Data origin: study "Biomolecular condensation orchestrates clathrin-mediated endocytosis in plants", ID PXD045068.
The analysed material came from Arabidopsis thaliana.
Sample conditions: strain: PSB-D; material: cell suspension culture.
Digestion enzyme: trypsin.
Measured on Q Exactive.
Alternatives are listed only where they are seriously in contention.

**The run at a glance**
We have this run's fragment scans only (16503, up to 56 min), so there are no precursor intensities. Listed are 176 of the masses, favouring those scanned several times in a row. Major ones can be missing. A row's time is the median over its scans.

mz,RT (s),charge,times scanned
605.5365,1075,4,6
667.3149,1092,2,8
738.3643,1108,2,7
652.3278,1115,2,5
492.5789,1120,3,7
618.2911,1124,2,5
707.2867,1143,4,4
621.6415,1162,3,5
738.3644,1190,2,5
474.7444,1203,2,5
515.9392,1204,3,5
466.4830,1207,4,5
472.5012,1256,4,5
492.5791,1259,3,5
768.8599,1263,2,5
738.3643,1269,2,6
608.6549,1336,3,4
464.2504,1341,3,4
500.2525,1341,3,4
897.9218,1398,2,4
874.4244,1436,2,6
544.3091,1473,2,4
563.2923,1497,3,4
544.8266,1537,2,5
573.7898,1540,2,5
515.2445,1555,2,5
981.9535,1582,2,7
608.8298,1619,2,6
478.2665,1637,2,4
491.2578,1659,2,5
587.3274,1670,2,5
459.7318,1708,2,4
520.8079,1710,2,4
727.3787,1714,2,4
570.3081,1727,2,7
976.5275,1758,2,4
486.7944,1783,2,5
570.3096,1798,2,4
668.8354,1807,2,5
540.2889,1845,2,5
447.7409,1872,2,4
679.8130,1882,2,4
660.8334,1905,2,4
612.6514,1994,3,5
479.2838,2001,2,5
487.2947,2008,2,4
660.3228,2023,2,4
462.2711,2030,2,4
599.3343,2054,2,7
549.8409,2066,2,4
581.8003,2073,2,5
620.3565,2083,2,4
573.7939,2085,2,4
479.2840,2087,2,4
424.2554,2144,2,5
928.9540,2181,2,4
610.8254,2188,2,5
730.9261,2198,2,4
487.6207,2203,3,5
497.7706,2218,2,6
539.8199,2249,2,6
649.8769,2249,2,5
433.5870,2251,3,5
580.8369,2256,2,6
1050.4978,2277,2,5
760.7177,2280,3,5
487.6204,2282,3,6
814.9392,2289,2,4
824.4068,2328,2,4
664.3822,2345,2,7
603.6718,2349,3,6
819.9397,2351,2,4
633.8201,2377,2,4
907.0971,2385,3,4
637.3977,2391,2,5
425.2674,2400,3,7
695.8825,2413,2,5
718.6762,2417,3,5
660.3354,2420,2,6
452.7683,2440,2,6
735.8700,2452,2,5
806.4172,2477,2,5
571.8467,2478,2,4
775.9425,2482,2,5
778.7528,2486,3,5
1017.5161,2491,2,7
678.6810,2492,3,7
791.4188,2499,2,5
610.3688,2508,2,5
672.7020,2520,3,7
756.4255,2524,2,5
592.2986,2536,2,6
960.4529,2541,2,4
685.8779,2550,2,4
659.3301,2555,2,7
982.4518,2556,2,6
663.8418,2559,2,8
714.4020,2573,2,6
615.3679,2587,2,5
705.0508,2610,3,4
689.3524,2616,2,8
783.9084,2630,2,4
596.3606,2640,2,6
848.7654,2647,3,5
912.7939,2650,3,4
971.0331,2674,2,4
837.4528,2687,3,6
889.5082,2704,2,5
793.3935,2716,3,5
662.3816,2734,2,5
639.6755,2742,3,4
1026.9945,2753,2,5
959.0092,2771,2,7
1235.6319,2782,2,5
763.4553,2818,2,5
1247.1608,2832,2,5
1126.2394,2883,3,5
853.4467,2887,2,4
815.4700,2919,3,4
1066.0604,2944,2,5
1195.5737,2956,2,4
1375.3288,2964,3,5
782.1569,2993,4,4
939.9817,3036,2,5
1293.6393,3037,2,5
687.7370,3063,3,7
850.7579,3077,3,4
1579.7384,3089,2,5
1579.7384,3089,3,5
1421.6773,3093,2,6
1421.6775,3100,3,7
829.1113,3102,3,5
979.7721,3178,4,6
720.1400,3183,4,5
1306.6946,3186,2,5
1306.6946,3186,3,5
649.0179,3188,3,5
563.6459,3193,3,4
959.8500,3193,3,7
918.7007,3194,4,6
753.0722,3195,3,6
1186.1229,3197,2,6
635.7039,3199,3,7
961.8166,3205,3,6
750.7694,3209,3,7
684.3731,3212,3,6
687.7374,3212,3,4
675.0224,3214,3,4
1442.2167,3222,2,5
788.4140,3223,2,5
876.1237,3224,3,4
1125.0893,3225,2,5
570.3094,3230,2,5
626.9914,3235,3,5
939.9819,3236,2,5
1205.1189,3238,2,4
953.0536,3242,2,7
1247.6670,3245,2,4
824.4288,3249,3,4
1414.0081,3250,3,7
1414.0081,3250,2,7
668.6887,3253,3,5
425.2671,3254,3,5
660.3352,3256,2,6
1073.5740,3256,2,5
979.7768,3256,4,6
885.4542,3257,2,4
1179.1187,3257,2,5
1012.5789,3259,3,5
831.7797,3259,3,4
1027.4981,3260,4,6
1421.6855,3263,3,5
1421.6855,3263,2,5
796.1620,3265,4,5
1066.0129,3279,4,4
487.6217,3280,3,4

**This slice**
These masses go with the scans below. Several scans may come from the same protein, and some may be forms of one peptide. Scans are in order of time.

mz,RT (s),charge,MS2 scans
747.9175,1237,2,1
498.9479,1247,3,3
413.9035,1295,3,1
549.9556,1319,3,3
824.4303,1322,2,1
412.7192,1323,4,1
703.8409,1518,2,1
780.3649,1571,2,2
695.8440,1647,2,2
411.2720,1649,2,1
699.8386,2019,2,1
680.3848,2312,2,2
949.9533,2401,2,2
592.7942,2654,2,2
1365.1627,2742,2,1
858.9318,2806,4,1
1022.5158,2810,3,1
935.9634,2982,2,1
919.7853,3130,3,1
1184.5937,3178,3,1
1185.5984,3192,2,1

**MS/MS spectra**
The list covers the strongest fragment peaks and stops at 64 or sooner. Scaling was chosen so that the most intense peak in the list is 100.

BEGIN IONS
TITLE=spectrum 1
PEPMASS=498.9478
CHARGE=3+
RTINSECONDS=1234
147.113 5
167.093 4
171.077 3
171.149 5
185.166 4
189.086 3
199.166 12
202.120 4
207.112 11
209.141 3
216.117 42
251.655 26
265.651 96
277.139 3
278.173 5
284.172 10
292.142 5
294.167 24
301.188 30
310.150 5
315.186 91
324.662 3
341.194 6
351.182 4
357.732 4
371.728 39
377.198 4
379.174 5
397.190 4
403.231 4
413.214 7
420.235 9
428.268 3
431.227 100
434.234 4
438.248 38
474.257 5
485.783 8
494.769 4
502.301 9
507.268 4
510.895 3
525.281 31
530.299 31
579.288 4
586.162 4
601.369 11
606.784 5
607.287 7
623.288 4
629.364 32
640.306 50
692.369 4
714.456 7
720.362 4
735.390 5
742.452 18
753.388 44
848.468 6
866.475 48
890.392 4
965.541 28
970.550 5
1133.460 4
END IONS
Match: RHHVVLLDSPGHK - firm
Ion assignments:
y1	147.113
y2	284.172
y3	341.194
y4	438.248
y5	525.281
y6	640.306
y7	753.388
y7^2	377.198
y8	866.475
y9	965.541
b2	294.167
b3	431.227
b3^2	216.117
b4	530.299
b4^2	265.651
b5	629.364
b5^2	315.186
b6	742.452
b6^2	371.728
b7^2	428.268
b8	970.550
b8^2	485.783
y4-18	420.235
y5-18	507.268
y8-18	848.468
b2-17	277.139
b3-18	413.214
b3-18^2	207.112
a3	403.231
a4	502.301
a5	601.369
a6	714.456
internal PGH	292.142
internal SPGH	379.174

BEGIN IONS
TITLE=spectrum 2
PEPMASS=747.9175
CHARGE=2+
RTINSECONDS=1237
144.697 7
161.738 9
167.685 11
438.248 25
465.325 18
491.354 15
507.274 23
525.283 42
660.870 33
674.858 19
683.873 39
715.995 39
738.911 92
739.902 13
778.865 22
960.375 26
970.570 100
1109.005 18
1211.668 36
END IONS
The same neutral mass as scan 1, in a different charge state and at about the same time. Shared peaks include scan 1's b8, y4 and y5.
Match: RHHVVLLDSPGHK - good
Ion assignments:
y4	438.248
y5	525.283
b8	970.570
b11	1211.668
b12^2	674.858
y5-18	507.274
y12-18^2	660.870
prec-18^2	738.911

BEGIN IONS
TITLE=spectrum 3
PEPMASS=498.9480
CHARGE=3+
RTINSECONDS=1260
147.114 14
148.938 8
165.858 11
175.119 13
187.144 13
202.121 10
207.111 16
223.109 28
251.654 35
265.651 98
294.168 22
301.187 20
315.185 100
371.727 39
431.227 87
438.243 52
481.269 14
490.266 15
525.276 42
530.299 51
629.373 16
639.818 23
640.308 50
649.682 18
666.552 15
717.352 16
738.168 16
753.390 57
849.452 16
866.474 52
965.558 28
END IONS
Same precursor as scan 1 and at about the same time. Recurring here: that scan's b6^2, y1, y4, y5, y6, y7, y8 and y9.
Match: RHHVVLLDSPGHK - firm
Ion assignments:
y1	147.114
y4	438.243
y5	525.276
y6	640.308
y7	753.390
y8	866.474
y9	965.558
b2	294.168
b3	431.227
b4	530.299
b4^2	265.651
b5	629.373
b5^2	315.185
b6^2	371.727
y8-17	849.452
b3-18^2	207.111

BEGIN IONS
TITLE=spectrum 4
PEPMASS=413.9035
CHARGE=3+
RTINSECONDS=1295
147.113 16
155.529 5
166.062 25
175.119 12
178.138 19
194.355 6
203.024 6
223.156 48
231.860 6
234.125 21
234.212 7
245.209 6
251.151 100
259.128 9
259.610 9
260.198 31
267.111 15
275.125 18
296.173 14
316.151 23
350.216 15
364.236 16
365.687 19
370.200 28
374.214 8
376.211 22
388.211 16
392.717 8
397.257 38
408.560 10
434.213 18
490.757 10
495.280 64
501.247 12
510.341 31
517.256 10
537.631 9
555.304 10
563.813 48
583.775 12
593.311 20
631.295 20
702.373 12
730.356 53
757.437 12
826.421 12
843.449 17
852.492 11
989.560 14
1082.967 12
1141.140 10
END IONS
Match: LHHENVIHLK - firm
Ion assignments:
y1	147.113
y2	260.198
y3	397.257
y4	510.341
y7	852.492
y8	989.560
y8^2	495.280
y9^2	563.813
y9^3	376.211
b2	251.151
b3	388.211
b4	517.256
b4^2	259.128
b5	631.295
b5^2	316.151
b6	730.356
b6^2	365.687
b7	843.449
b8^2	490.757
y9-17^2	555.304
b3-18	370.200
b7-17	826.421
a2	223.156
a6	702.373
internal HE	267.111
internal HH	275.125
internal IHL	364.236

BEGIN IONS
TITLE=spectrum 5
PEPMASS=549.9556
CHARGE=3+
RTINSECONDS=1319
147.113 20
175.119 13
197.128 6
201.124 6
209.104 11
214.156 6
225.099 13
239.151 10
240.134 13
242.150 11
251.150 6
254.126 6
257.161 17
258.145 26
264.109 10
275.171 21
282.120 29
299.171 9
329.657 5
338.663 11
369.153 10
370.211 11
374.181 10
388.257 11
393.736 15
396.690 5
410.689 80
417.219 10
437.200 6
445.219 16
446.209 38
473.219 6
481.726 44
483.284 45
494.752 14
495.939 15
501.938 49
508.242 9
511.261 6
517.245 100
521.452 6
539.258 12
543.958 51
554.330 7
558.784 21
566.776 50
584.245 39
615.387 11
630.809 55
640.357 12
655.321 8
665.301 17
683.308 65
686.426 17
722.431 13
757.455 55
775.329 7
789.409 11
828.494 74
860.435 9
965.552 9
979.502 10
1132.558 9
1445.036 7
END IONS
Match: SGHSSGAVHAAAVQIQK - firm
Ion assignments:
y1	147.113
y2	275.171
y3	388.257
y5	615.387
y6	686.426
y7	757.455
y8	828.494
y9	965.552
y9^2	483.284
y13^2	640.357
y15^3	501.938
b3	282.120
b4	369.153
b7	584.245
b8	683.308
b9^2	410.689
b10^2	446.209
b11^2	481.726
b12^2	517.245
b13	1132.558
b13^2	566.776
b14^2	630.809
y2-18	257.161
y2-17	258.145
b3-18	264.109
b8-18	665.301
b10-18^2	437.200
b12-18^2	508.242
a3	254.126
a8	655.321
prec-18^3	543.958
internal HA	209.104
internal QI-28	214.156
internal HS	225.099
internal QI	242.150
internal AVQ	299.171
internal QIQ	370.211

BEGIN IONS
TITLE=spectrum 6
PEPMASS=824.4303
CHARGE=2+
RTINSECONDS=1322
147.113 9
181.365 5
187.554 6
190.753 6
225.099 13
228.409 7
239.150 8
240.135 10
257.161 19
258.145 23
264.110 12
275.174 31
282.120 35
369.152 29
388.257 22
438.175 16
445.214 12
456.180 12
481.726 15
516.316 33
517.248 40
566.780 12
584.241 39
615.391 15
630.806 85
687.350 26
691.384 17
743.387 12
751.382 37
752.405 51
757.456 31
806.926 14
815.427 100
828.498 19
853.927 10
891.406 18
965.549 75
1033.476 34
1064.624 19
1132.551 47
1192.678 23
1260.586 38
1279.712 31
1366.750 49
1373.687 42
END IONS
Same neutral mass as scan 5, in a different charge state and at about the same time. Shared peaks include scan 5's b14^2, y1, y2, y3, y5, y7, y8 and y9.
Match: SGHSSGAVHAAAVQIQK - firm
Ion assignments:
y1	147.113
y2	275.174
y3	388.257
y4	516.316
y5	615.391
y7	757.456
y8	828.498
y9	965.549
y10	1064.624
y12	1192.678
y13	1279.712
y14	1366.750
y15^2	752.405
b3	282.120
b4	369.152
b5	456.180
b7	584.241
b10	891.406
b11^2	481.726
b12	1033.476
b12^2	517.248
b13	1132.551
b13^2	566.780
b14	1260.586
b14^2	630.806
b15	1373.687
b15^2	687.350
b16^2	751.382
y2-18	257.161
y2-17	258.145
y15-18^2	743.387
b3-18	264.110
b5-18	438.175
prec-18^2	815.427
internal HS	225.099

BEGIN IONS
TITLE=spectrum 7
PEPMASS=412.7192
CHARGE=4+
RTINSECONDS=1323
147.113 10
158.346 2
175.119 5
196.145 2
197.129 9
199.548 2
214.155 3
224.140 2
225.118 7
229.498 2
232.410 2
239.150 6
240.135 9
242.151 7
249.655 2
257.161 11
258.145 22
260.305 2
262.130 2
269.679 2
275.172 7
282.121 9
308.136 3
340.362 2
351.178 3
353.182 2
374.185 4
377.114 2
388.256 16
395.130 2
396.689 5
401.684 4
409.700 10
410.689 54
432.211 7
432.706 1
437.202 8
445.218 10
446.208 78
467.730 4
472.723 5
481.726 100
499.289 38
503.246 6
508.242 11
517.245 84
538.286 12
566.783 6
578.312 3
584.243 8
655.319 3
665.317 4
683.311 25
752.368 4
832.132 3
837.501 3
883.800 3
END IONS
Same neutral mass as scan 6, in a different charge state and at about the same time. Shared peaks include scan 6's b3, b7, b11^2, b12^2, b13^2, y1, y2 and y3.
Match: SGHSSGAVHAAAVQIQK - firm
Ion assignments:
y1	147.113
y2	275.172
y3	388.256
b3	282.121
b7	584.243
b8	683.311
b9^2	410.689
b10^2	446.208
b11^2	481.726
b12^2	517.245
b13^2	566.783
y2-18	257.161
y2-17	258.145
y4-17	499.289
b9-18^2	401.684
b10-18^2	437.202
b11-18^2	472.723
b12-18^2	508.242
a8	655.319
internal QI-28	214.155
internal QI	242.151
internal HAAA	351.178

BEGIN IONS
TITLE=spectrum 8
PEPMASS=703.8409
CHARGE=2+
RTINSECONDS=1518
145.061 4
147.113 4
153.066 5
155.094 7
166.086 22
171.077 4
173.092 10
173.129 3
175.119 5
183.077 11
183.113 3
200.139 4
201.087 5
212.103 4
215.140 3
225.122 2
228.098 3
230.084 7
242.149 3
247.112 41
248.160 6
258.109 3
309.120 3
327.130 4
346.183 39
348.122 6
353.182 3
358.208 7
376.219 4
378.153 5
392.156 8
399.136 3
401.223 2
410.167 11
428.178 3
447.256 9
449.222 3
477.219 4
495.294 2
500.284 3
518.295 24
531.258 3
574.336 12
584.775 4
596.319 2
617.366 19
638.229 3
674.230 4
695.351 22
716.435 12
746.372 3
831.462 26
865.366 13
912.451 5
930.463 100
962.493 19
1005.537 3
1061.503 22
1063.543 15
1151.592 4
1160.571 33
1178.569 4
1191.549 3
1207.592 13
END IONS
Match: VM(ox)VMPSGDQGTIR - firm
Ion assignments:
y1	175.119
y5	574.336
y7	746.372
y9	930.463
y10	1061.503
y10^2	531.258
y11	1160.571
b2	247.112
b3	346.183
b4	477.219
y9-18	912.451
b2-64	183.113
a4	449.222
internal SG	145.061
internal TI	215.140
internal M(ox)VM	378.153
Apparently also in the isolation window: EAGSTMDVVAAQTK [z=2] - y1 147.113, b2 201.087, y2 248.160, b3 258.109, y3 376.219, y4 447.256, y5 518.295, y6 617.366, y8 831.462, y9 962.493, y10 1063.543, y12 1207.592

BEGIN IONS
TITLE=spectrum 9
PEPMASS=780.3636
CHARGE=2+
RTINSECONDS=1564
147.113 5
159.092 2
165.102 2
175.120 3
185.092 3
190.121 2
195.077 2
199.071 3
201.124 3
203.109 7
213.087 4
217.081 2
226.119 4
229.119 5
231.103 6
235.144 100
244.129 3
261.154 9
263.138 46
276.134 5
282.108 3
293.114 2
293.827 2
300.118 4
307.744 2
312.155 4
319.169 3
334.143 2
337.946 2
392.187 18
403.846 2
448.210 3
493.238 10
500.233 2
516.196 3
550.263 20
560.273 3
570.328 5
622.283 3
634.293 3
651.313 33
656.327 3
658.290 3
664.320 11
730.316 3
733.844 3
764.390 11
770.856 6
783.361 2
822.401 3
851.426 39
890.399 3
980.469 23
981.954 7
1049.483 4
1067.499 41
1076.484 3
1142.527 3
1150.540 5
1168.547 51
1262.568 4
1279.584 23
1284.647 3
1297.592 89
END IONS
Match: YVETSESLTGTMNK - firm
Ion assignments:
y1	147.113
y2	261.154
y5	550.263
y6	651.313
y7	764.390
y8	851.426
y9	980.469
y12	1297.592
b2	263.138
b3	392.187
b4	493.238
b10	1067.499
b11	1168.547
y2-17	244.129
y6-17	634.293
y12-18	1279.584
b10-18	1049.483
b11-18	1150.540
a2	235.144
internal SE-18	199.071
internal SL	201.124
internal SE	217.081
internal VE	229.119

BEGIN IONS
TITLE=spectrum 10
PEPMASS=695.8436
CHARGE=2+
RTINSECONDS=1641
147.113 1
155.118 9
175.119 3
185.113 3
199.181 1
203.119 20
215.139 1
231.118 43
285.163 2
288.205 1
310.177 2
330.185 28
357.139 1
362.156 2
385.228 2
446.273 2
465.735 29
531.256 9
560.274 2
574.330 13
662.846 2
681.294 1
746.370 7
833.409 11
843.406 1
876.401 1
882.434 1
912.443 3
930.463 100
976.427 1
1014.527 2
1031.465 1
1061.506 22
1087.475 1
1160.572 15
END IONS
Relative to scan 8, the neutral mass is about 15.99 Da lighter. Shared peaks include scan 8's y1, y5, y9, y10, y10^2 and y11. Moved by the same mass: that scan's b2 to 231.118, b3 to 330.185.
Match: VMVMPSGDQGTIR - firm
Ion assignments:
y1	175.119
y2	288.205
y4	446.273
y5	574.330
y8	833.409
y9	930.463
y9^2	465.735
y10	1061.506
y10^2	531.256
y11	1160.572
b2	231.118
b3	330.185
a2	203.119
internal TI	215.139
internal PSGD	357.139
internal MVM	362.156

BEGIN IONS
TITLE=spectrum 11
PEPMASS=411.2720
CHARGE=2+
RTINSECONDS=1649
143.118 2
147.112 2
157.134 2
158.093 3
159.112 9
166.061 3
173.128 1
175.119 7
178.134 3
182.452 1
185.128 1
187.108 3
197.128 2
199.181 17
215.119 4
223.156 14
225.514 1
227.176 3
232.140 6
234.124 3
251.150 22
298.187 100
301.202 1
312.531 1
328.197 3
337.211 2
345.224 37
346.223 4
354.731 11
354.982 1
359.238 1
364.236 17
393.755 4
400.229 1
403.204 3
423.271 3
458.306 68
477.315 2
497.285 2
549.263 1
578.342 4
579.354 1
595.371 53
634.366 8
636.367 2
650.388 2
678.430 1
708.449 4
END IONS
Match: LLHLLGR - firm
Ion assignments:
y1	175.119
y2	232.140
y3	345.224
y4	458.306
y5	595.371
y5^2	298.187
y6	708.449
y6^2	354.731
b2	227.176
b3	364.236
b4	477.315
y1-17	158.093
y3-17	328.197
y5-17	578.342
b3-18	346.223
a2	199.181
internal LH-28	223.156
internal LH	251.150

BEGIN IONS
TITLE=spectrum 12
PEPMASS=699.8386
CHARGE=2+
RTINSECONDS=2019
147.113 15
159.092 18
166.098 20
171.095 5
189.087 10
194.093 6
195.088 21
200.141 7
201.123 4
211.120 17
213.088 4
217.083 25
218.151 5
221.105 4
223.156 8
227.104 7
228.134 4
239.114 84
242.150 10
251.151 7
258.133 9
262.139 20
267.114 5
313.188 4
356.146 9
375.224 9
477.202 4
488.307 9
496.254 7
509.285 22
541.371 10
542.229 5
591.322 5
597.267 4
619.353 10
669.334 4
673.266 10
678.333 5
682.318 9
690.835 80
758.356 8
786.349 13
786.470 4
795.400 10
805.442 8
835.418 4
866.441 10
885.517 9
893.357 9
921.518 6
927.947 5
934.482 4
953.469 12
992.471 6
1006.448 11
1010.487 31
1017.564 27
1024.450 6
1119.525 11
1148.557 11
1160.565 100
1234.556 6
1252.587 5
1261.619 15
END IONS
Match: HTPEEWMLLDK - firm
Ion assignments:
y1	147.113
y2	262.139
y3	375.224
y4	488.307
y5	619.353
y6	805.442
y7	934.482
y9	1160.565
y10	1261.619
b2	239.114
b8	1024.450
b10	1252.587
b2-18	221.105
b7-18	893.357
b8-18	1006.448
b9-18	1119.525
b10-18	1234.556
a2	211.120
prec-18^2	690.835
internal PE	227.104
internal PEE	356.146
internal PEEW	542.229
internal PEEWM	673.266
internal PEEWML	786.349
W immonium	159.092

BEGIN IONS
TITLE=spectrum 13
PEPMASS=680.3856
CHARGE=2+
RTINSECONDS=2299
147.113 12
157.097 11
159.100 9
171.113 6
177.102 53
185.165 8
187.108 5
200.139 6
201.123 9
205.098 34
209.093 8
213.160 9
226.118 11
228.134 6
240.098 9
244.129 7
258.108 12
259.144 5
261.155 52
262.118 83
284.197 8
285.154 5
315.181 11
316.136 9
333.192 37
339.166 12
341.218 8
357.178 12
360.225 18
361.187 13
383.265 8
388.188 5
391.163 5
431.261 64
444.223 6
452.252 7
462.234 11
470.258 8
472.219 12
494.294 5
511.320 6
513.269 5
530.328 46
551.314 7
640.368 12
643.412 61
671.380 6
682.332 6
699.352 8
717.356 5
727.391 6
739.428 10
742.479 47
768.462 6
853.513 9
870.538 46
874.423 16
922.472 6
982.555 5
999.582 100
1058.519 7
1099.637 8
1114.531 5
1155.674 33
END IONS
Match: GFGVEQVIVAVNK - firm
Ion assignments:
y1	147.113
y2	261.155
y3	360.225
y4	431.261
y5	530.328
y6	643.412
y7	742.479
y8	870.538
y9	999.582
y11	1155.674
b2	205.098
b3	262.118
b4	361.187
b7	717.356
y2-17	244.129
y8-17	853.513
b5-18	472.219
b7-18	699.352
a2	177.102
a4	333.192
prec-18^2	671.380
internal GV	157.097
internal VA	171.113
internal VI-28	185.165
internal QV-28	200.139
internal VI	213.160
internal QV	228.134
internal EQ-18	240.098
internal EQ	258.108
internal IVA	284.197
internal AVN	285.154
internal VEQ-18	339.166
internal QVI	341.218
internal VEQ	357.178
internal VIVA	383.265
internal EQVI	470.258

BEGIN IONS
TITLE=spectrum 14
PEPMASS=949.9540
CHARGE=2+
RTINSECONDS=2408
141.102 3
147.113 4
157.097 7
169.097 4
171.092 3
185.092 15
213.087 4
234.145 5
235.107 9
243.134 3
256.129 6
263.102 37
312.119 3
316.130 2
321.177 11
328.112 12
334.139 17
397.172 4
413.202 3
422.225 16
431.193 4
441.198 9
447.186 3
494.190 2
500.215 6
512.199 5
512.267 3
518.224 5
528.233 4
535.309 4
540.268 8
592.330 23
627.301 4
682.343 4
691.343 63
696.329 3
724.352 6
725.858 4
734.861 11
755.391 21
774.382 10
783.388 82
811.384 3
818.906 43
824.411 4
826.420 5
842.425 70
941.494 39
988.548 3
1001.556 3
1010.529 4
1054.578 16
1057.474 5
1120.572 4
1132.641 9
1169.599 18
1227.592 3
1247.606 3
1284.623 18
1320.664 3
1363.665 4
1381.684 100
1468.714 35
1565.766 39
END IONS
Match: FDAPSPDDLVSYGLTSSK - firm
Ion assignments:
y1	147.113
y2	234.145
y3	321.177
y4	422.225
y5	535.309
y6	592.330
y7	755.391
y8	842.425
y9	941.494
y10	1054.578
y11	1169.599
y12	1284.623
y13	1381.684
y13^2	691.343
y14	1468.714
y14^2	734.861
y15	1565.766
y15^2	783.388
y16^2	818.906
b2	263.102
b3	334.139
b4	431.193
b5	518.224
b10	1057.474
y8-18	824.411
y13-18	1363.665
y13-18^2	682.343
y14-18^2	725.858
y15-18^2	774.382
b3-18	316.130
b5-18	500.215
a2	235.107
internal AP-28	141.102
internal PS-28	157.097
internal AP	169.097
internal PS	185.092
internal PD	213.087
internal APS	256.129
internal PDD	328.112
internal PSPD	397.172
internal PDDL	441.198
internal PSPDD	512.199
internal PDDLV	540.268
internal PDDLVS	627.301

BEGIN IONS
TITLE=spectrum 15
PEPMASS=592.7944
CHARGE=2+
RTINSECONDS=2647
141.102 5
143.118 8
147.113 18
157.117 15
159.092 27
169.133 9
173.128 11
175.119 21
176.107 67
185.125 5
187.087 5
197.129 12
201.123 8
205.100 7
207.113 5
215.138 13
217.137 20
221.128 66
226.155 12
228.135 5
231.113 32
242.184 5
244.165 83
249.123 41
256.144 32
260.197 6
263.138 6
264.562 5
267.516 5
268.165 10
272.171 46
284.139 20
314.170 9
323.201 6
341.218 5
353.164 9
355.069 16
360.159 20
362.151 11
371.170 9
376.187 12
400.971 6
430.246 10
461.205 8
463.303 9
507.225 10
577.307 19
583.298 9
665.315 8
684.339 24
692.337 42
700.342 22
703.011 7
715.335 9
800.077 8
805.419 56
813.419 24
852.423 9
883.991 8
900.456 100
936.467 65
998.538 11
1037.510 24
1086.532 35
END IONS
Match: FTMIDFWPK - firm
Ion assignments:
y1	147.113
y2	244.165
y3	430.246
y4	577.307
y5	692.337
y6	805.419
y7	936.467
y8	1037.510
b2	249.123
y2-18	226.155
b2-18	231.113
b3-18	362.151
a2	221.128
internal MID	360.159
internal IDF	376.187
internal TMID	461.205
internal MIDF	507.225
W immonium	159.092

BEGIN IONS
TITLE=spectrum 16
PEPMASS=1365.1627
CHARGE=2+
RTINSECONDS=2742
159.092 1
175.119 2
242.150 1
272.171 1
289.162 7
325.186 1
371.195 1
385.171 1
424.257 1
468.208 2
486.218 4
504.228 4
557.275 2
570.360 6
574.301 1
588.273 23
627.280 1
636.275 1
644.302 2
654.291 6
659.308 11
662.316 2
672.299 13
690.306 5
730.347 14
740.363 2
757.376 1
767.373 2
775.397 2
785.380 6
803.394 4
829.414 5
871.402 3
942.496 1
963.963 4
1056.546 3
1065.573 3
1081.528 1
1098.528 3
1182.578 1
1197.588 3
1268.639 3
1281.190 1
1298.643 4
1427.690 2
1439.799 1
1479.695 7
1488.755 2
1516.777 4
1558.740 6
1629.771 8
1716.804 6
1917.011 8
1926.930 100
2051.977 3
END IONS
Match: DSSLTWIPLSAMENQNLVAAPSDNR - firm
Ion assignments:
y1	175.119
y2	289.162
y5	588.273
y6	659.308
y7	730.347
y8	829.414
y9	942.496
y10	1056.546
y12	1298.643
y13	1427.690
y14	1558.740
y15	1629.771
y16	1716.804
y18	1926.930
y18^2	963.963
b5	504.228
b6	690.306
b7	803.394
b4-18	385.171
b5-18	486.218
b6-18	672.299
b7-18	785.380
a6	662.316
a7	775.397
internal VAA	242.150
W immonium	159.092

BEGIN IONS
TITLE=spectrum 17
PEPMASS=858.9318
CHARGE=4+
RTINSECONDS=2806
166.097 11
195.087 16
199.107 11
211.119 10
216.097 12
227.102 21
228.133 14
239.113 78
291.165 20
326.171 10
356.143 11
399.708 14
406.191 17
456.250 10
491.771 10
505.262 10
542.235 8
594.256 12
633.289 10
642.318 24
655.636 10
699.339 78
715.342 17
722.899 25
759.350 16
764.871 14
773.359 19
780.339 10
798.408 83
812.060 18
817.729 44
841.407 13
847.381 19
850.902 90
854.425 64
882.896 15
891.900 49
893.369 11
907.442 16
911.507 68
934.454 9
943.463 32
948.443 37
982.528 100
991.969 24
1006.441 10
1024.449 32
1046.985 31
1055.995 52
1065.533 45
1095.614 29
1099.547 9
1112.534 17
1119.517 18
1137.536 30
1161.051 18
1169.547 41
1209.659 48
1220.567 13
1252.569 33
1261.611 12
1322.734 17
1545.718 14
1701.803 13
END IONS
Relative to scan 12, the neutral mass is about 2034.04 Da heavier. The peaks in common include scan 12's b2, b8 and b10.
Match: HTPEEWMLLDKESDALSQLNLAIVGHVDSGK - firm
Ion assignments:
y3	291.165
y4	406.191
y5	505.262
y6	642.318
y7	699.339
y8	798.408
y8^2	399.708
y9	911.507
y9^2	456.250
y10	982.528
y10^2	491.771
y11	1095.614
y12	1209.659
y13	1322.734
y29^3	1065.533
b2	239.113
b5	594.256
b6	780.339
b8	1024.449
b9	1137.536
b10	1252.569
b15^2	891.900
b16^2	948.443
b17^2	991.969
b18^2	1055.995
b19^2	1112.534
b20^2	1169.547
b21^3	817.729
b22^2	1261.611
b22^3	841.407
y4-17^2	195.087
b7-18	893.369
b8-18	1006.441
b9-18	1119.517
b14-18^2	847.381
b15-18^2	882.896
b18-18^2	1046.985
b20-17^2	1161.051
a2	211.119
prec-18^4	854.425
internal TP	199.107
internal SQ	216.097
internal PE	227.102
internal LN	228.133
internal PEE	356.143

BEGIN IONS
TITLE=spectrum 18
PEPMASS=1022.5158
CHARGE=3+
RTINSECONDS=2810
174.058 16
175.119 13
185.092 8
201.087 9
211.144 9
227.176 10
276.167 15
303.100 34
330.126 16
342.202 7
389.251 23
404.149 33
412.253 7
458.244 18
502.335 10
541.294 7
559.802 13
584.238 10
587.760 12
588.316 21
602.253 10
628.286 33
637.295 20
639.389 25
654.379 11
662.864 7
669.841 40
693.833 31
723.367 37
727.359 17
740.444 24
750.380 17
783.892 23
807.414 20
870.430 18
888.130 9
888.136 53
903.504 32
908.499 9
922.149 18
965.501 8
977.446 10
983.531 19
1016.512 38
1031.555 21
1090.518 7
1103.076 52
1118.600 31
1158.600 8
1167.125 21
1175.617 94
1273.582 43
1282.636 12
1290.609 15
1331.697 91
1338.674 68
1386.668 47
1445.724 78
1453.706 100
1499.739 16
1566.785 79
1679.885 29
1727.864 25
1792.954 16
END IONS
Match: (ac)-METPTMKPDTVLILDYGSQYTHLITR - firm
Ion assignments:
y1	175.119
y2	276.167
y3	389.251
y4	502.335
y5	639.389
y6	740.444
y7	903.504
y8	1031.555
y9	1118.600
y9^2	559.802
y10	1175.617
y10^2	588.316
y11	1338.674
y11^2	669.841
y12	1453.706
y12^2	727.359
y13	1566.785
y13^2	783.892
y14	1679.885
y15	1792.954
y19^2	1103.076
y20^2	1167.125
y23^2	1331.697
y23^3	888.136
b1	174.058
b2	303.100
b3	404.149
b5	602.253
b10^2	587.760
b11	1273.582
b11^2	637.295
b12	1386.668
b12^2	693.833
b13	1499.739
b13^2	750.380
b15	1727.864
y10-17	1158.600
b5-18	584.238
b11-18^2	628.286
prec-18^3	1016.512
internal LI	227.176
internal ILD	342.202
internal PTMK	458.244

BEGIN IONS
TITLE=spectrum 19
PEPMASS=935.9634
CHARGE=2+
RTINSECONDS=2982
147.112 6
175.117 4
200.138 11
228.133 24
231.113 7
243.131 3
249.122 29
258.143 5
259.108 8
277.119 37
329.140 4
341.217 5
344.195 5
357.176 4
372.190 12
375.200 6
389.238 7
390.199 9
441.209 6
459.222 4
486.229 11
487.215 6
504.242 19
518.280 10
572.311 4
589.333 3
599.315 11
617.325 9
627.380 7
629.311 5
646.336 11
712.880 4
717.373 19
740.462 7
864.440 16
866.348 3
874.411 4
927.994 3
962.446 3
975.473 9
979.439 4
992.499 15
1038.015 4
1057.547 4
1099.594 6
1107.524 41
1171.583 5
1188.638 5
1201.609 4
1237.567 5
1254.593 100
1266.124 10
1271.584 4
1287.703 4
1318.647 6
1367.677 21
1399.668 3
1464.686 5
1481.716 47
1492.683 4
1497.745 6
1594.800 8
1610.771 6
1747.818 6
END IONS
Match: EFINIFDQFAQELEK - firm
Ion assignments:
y1	147.112
y3	389.238
y4	518.280
y5	646.336
y6	717.373
y7	864.440
y8	992.499
y9	1107.524
y10	1254.593
y11	1367.677
y12	1481.716
y13	1594.800
b2	277.119
b3	390.199
b4	504.242
b5	617.325
y2-18	258.143
y5-17	629.311
y8-17	975.473
y10-17	1237.567
b2-18	259.108
b3-18	372.190
b4-18	486.229
b4-17	487.215
b5-18	599.315
a2	249.122
a5	589.333
internal IN-28	200.138
internal IN	228.133
internal EL	243.131
internal INI	341.217
internal FIN	375.200

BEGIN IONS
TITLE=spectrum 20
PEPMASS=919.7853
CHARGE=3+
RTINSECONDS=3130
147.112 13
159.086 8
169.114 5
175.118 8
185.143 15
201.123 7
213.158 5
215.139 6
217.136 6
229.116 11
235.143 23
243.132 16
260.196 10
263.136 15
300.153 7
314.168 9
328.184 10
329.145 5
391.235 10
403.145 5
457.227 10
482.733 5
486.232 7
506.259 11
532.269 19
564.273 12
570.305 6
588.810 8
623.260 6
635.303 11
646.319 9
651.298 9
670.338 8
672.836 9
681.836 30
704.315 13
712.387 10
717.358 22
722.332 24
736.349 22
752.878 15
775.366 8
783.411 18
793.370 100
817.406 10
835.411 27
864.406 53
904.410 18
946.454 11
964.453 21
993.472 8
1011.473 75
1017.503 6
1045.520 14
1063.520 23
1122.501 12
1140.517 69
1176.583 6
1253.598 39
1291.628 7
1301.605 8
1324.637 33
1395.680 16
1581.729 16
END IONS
Match: VYTESAAIEVLDAAALEFAGTEDMIK - firm
Ion assignments:
y1	147.112
y2	260.196
y3	391.235
y4	506.259
y5	635.303
y6	736.349
y7	793.370
y8	864.406
y9	1011.473
y10	1140.517
y11	1253.598
y12	1324.637
y13	1395.680
y15	1581.729
b2	263.136
b6	651.298
b7	722.332
b8	835.411
b9	964.453
b10	1063.520
b12	1291.628
y7-18	775.366
y9-18	993.472
y10-18	1122.501
b7-18	704.315
b8-18	817.406
b9-18	946.454
b10-18	1045.520
a2	235.143
internal EV-28	201.123
internal VL	213.158
internal IE-28	215.139
internal EV	229.116
internal IE	243.132
internal LDA	300.153
internal AIE	314.168
internal VLD	328.184
internal DAAA	329.145
internal GTED	403.145
internal EVLD	457.227

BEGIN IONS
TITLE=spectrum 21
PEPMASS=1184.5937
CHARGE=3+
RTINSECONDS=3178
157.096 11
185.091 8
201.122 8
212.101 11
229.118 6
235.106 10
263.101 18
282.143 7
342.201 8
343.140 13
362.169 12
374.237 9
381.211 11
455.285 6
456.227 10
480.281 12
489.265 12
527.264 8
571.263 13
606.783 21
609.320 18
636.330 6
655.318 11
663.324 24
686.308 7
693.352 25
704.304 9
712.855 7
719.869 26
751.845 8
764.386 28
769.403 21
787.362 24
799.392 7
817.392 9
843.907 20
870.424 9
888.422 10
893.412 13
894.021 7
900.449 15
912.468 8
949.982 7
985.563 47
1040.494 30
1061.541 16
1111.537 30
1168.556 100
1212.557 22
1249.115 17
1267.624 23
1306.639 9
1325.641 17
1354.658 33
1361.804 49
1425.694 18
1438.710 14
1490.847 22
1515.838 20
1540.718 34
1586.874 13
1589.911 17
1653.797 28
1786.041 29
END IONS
Match: DFVPNMIAGATQADAAILVIDASVGAFEAGFDNLK - firm
Ion assignments:
y3	374.237
y4	489.265
y5	636.330
y6	693.352
y7	764.386
y9	1040.494
y10	1111.537
y11	1168.556
y12	1267.624
y13	1354.658
y14	1425.694
y15	1540.718
y16	1653.797
b2	263.101
b3	362.169
b6	704.304
b7	817.392
b8	888.422
a2	235.106
internal VG	157.096
internal ID-28	201.122
internal PN	212.101
internal ID	229.118
internal PNM	343.140
internal PNMI	456.227
internal PNMIA	527.264

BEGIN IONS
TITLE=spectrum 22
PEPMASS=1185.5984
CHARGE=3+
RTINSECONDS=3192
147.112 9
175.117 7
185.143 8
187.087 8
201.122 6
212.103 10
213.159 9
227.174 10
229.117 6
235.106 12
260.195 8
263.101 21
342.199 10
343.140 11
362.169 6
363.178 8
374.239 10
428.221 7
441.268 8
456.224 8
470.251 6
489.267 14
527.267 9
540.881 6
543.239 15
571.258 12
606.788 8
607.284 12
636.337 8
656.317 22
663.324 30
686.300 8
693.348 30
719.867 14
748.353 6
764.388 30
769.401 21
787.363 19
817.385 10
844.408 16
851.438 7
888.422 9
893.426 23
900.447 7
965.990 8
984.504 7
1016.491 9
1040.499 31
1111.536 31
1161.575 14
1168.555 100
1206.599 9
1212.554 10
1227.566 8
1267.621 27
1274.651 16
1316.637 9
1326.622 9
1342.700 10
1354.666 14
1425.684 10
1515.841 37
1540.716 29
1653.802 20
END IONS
Match: DFVPNMIAGATQADAAILVIDASVGAFEAGFDNLK with an M+3 precursor - firm
Ion assignments:
y1	147.112
y2	260.195
y3	374.239
y4	489.267
y5	636.337
y6	693.348
y7	764.388
y8	893.426
y9	1040.499
y10	1111.536
y11	1168.555
y12	1267.621
y13	1354.666
y14	1425.684
y15	1540.716
y16	1653.802
b2	263.101
b3	362.169
b7	817.385
b8	888.422
b10	1016.491
b6-18	686.300
b12-18	1227.566
a2	235.106
internal ID-28	201.122
internal PN	212.103
internal LV	213.159
internal IL	227.174
internal ID	229.117
internal PNM	343.140
internal LVID	441.268
internal PNMI	456.224

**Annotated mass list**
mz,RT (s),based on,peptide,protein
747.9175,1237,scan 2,RHHVVLLDSPGHK,Tr-type G domain-containing protein (A0A178UR52)
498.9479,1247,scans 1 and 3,RHHVVLLDSPGHK,Tr-type G domain-containing protein (A0A178UR52)
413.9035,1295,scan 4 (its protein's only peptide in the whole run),LHHENVIHLK,CDKC-2 (rests on one peptide)
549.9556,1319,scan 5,SGHSSGAVHAAAVQIQK,CAMTA2
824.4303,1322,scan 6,SGHSSGAVHAAAVQIQK,CAMTA2
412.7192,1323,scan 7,SGHSSGAVHAAAVQIQK,CAMTA2
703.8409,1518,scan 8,VM(ox)VMPSGDQGTIR,Tr-type G domain-containing protein (A0A178UR52)
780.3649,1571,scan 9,YVETSESLTGTMNK,Tr-type G domain-containing protein (A0A178UR52)
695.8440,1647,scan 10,VMVMPSGDQGTIR,Tr-type G domain-containing protein (A0A178UR52)
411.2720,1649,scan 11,LLHLLGR,Tr-type G domain-containing protein (A0A178UR52)
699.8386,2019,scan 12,HTPEEWMLLDK,Tr-type G domain-containing protein (A0A178UR52)
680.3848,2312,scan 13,GFGVEQVIVAVNK,Tr-type G domain-containing protein (A0A178UR52)
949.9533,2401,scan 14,FDAPSPDDLVSYGLTSSK,Tr-type G domain-containing protein (A0A178UR52)
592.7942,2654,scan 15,FTMIDFWPK,CAMTA2
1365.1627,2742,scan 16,DSSLTWIPLSAMENQNLVAAPSDNR,Tr-type G domain-containing protein (A0A178UR52)
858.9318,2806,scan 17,HTPEEWMLLDKESDALSQLNLAIVGHVDSGK,Tr-type G domain-containing protein (A0A178UR52)
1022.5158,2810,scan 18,(ac)-METPTMKPDTVLILDYGSQYTHLITR,GMP synthase [glutamine-hydrolyzing] (Q9CAD1)
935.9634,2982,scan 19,EFINIFDQFAQELEK,GMP synthase [glutamine-hydrolyzing] (Q9CAD1)
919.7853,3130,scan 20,VYTESAAIEVLDAAALEFAGTEDMIK,LKHA4
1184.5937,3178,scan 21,DFVPNMIAGATQADAAILVIDASVGAFEAGFDNLK,Tr-type G domain-containing protein (A0A178UR52)
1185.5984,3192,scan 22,DFVPNMIAGATQADAAILVIDASVGAFEAGFDNLK with an M+3 precursor,Tr-type G domain-containing protein (A0A178UR52)

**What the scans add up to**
- Scans 1, 2, 3, 8, 9, 10, 11, 12, 13, 14, 16, 17, 21 and 22: 10 peptides of Tr-type G domain-containing protein (AXX17_At5g10290, A0A178UR52). These scans cover residues 164-181, 256-269, 293-323, 330-336, 387-434, 446-458, 487-511 and 572-584 of its 738 residues.
- Scans 5, 6, 7 and 15: 2 peptides of Calmodulin-binding transcription activator 2 (CAMTA2, Q6NPP4). These scans cover residues 460-468 and 863-879 of its 1050 residues.
- Scans 18 and 19: 2 peptides of GMP synthase [glutamine-hydrolyzing] (At1g63660, Q9CAD1). These scans cover residues 1-26 and 314-328 of its 534 residues.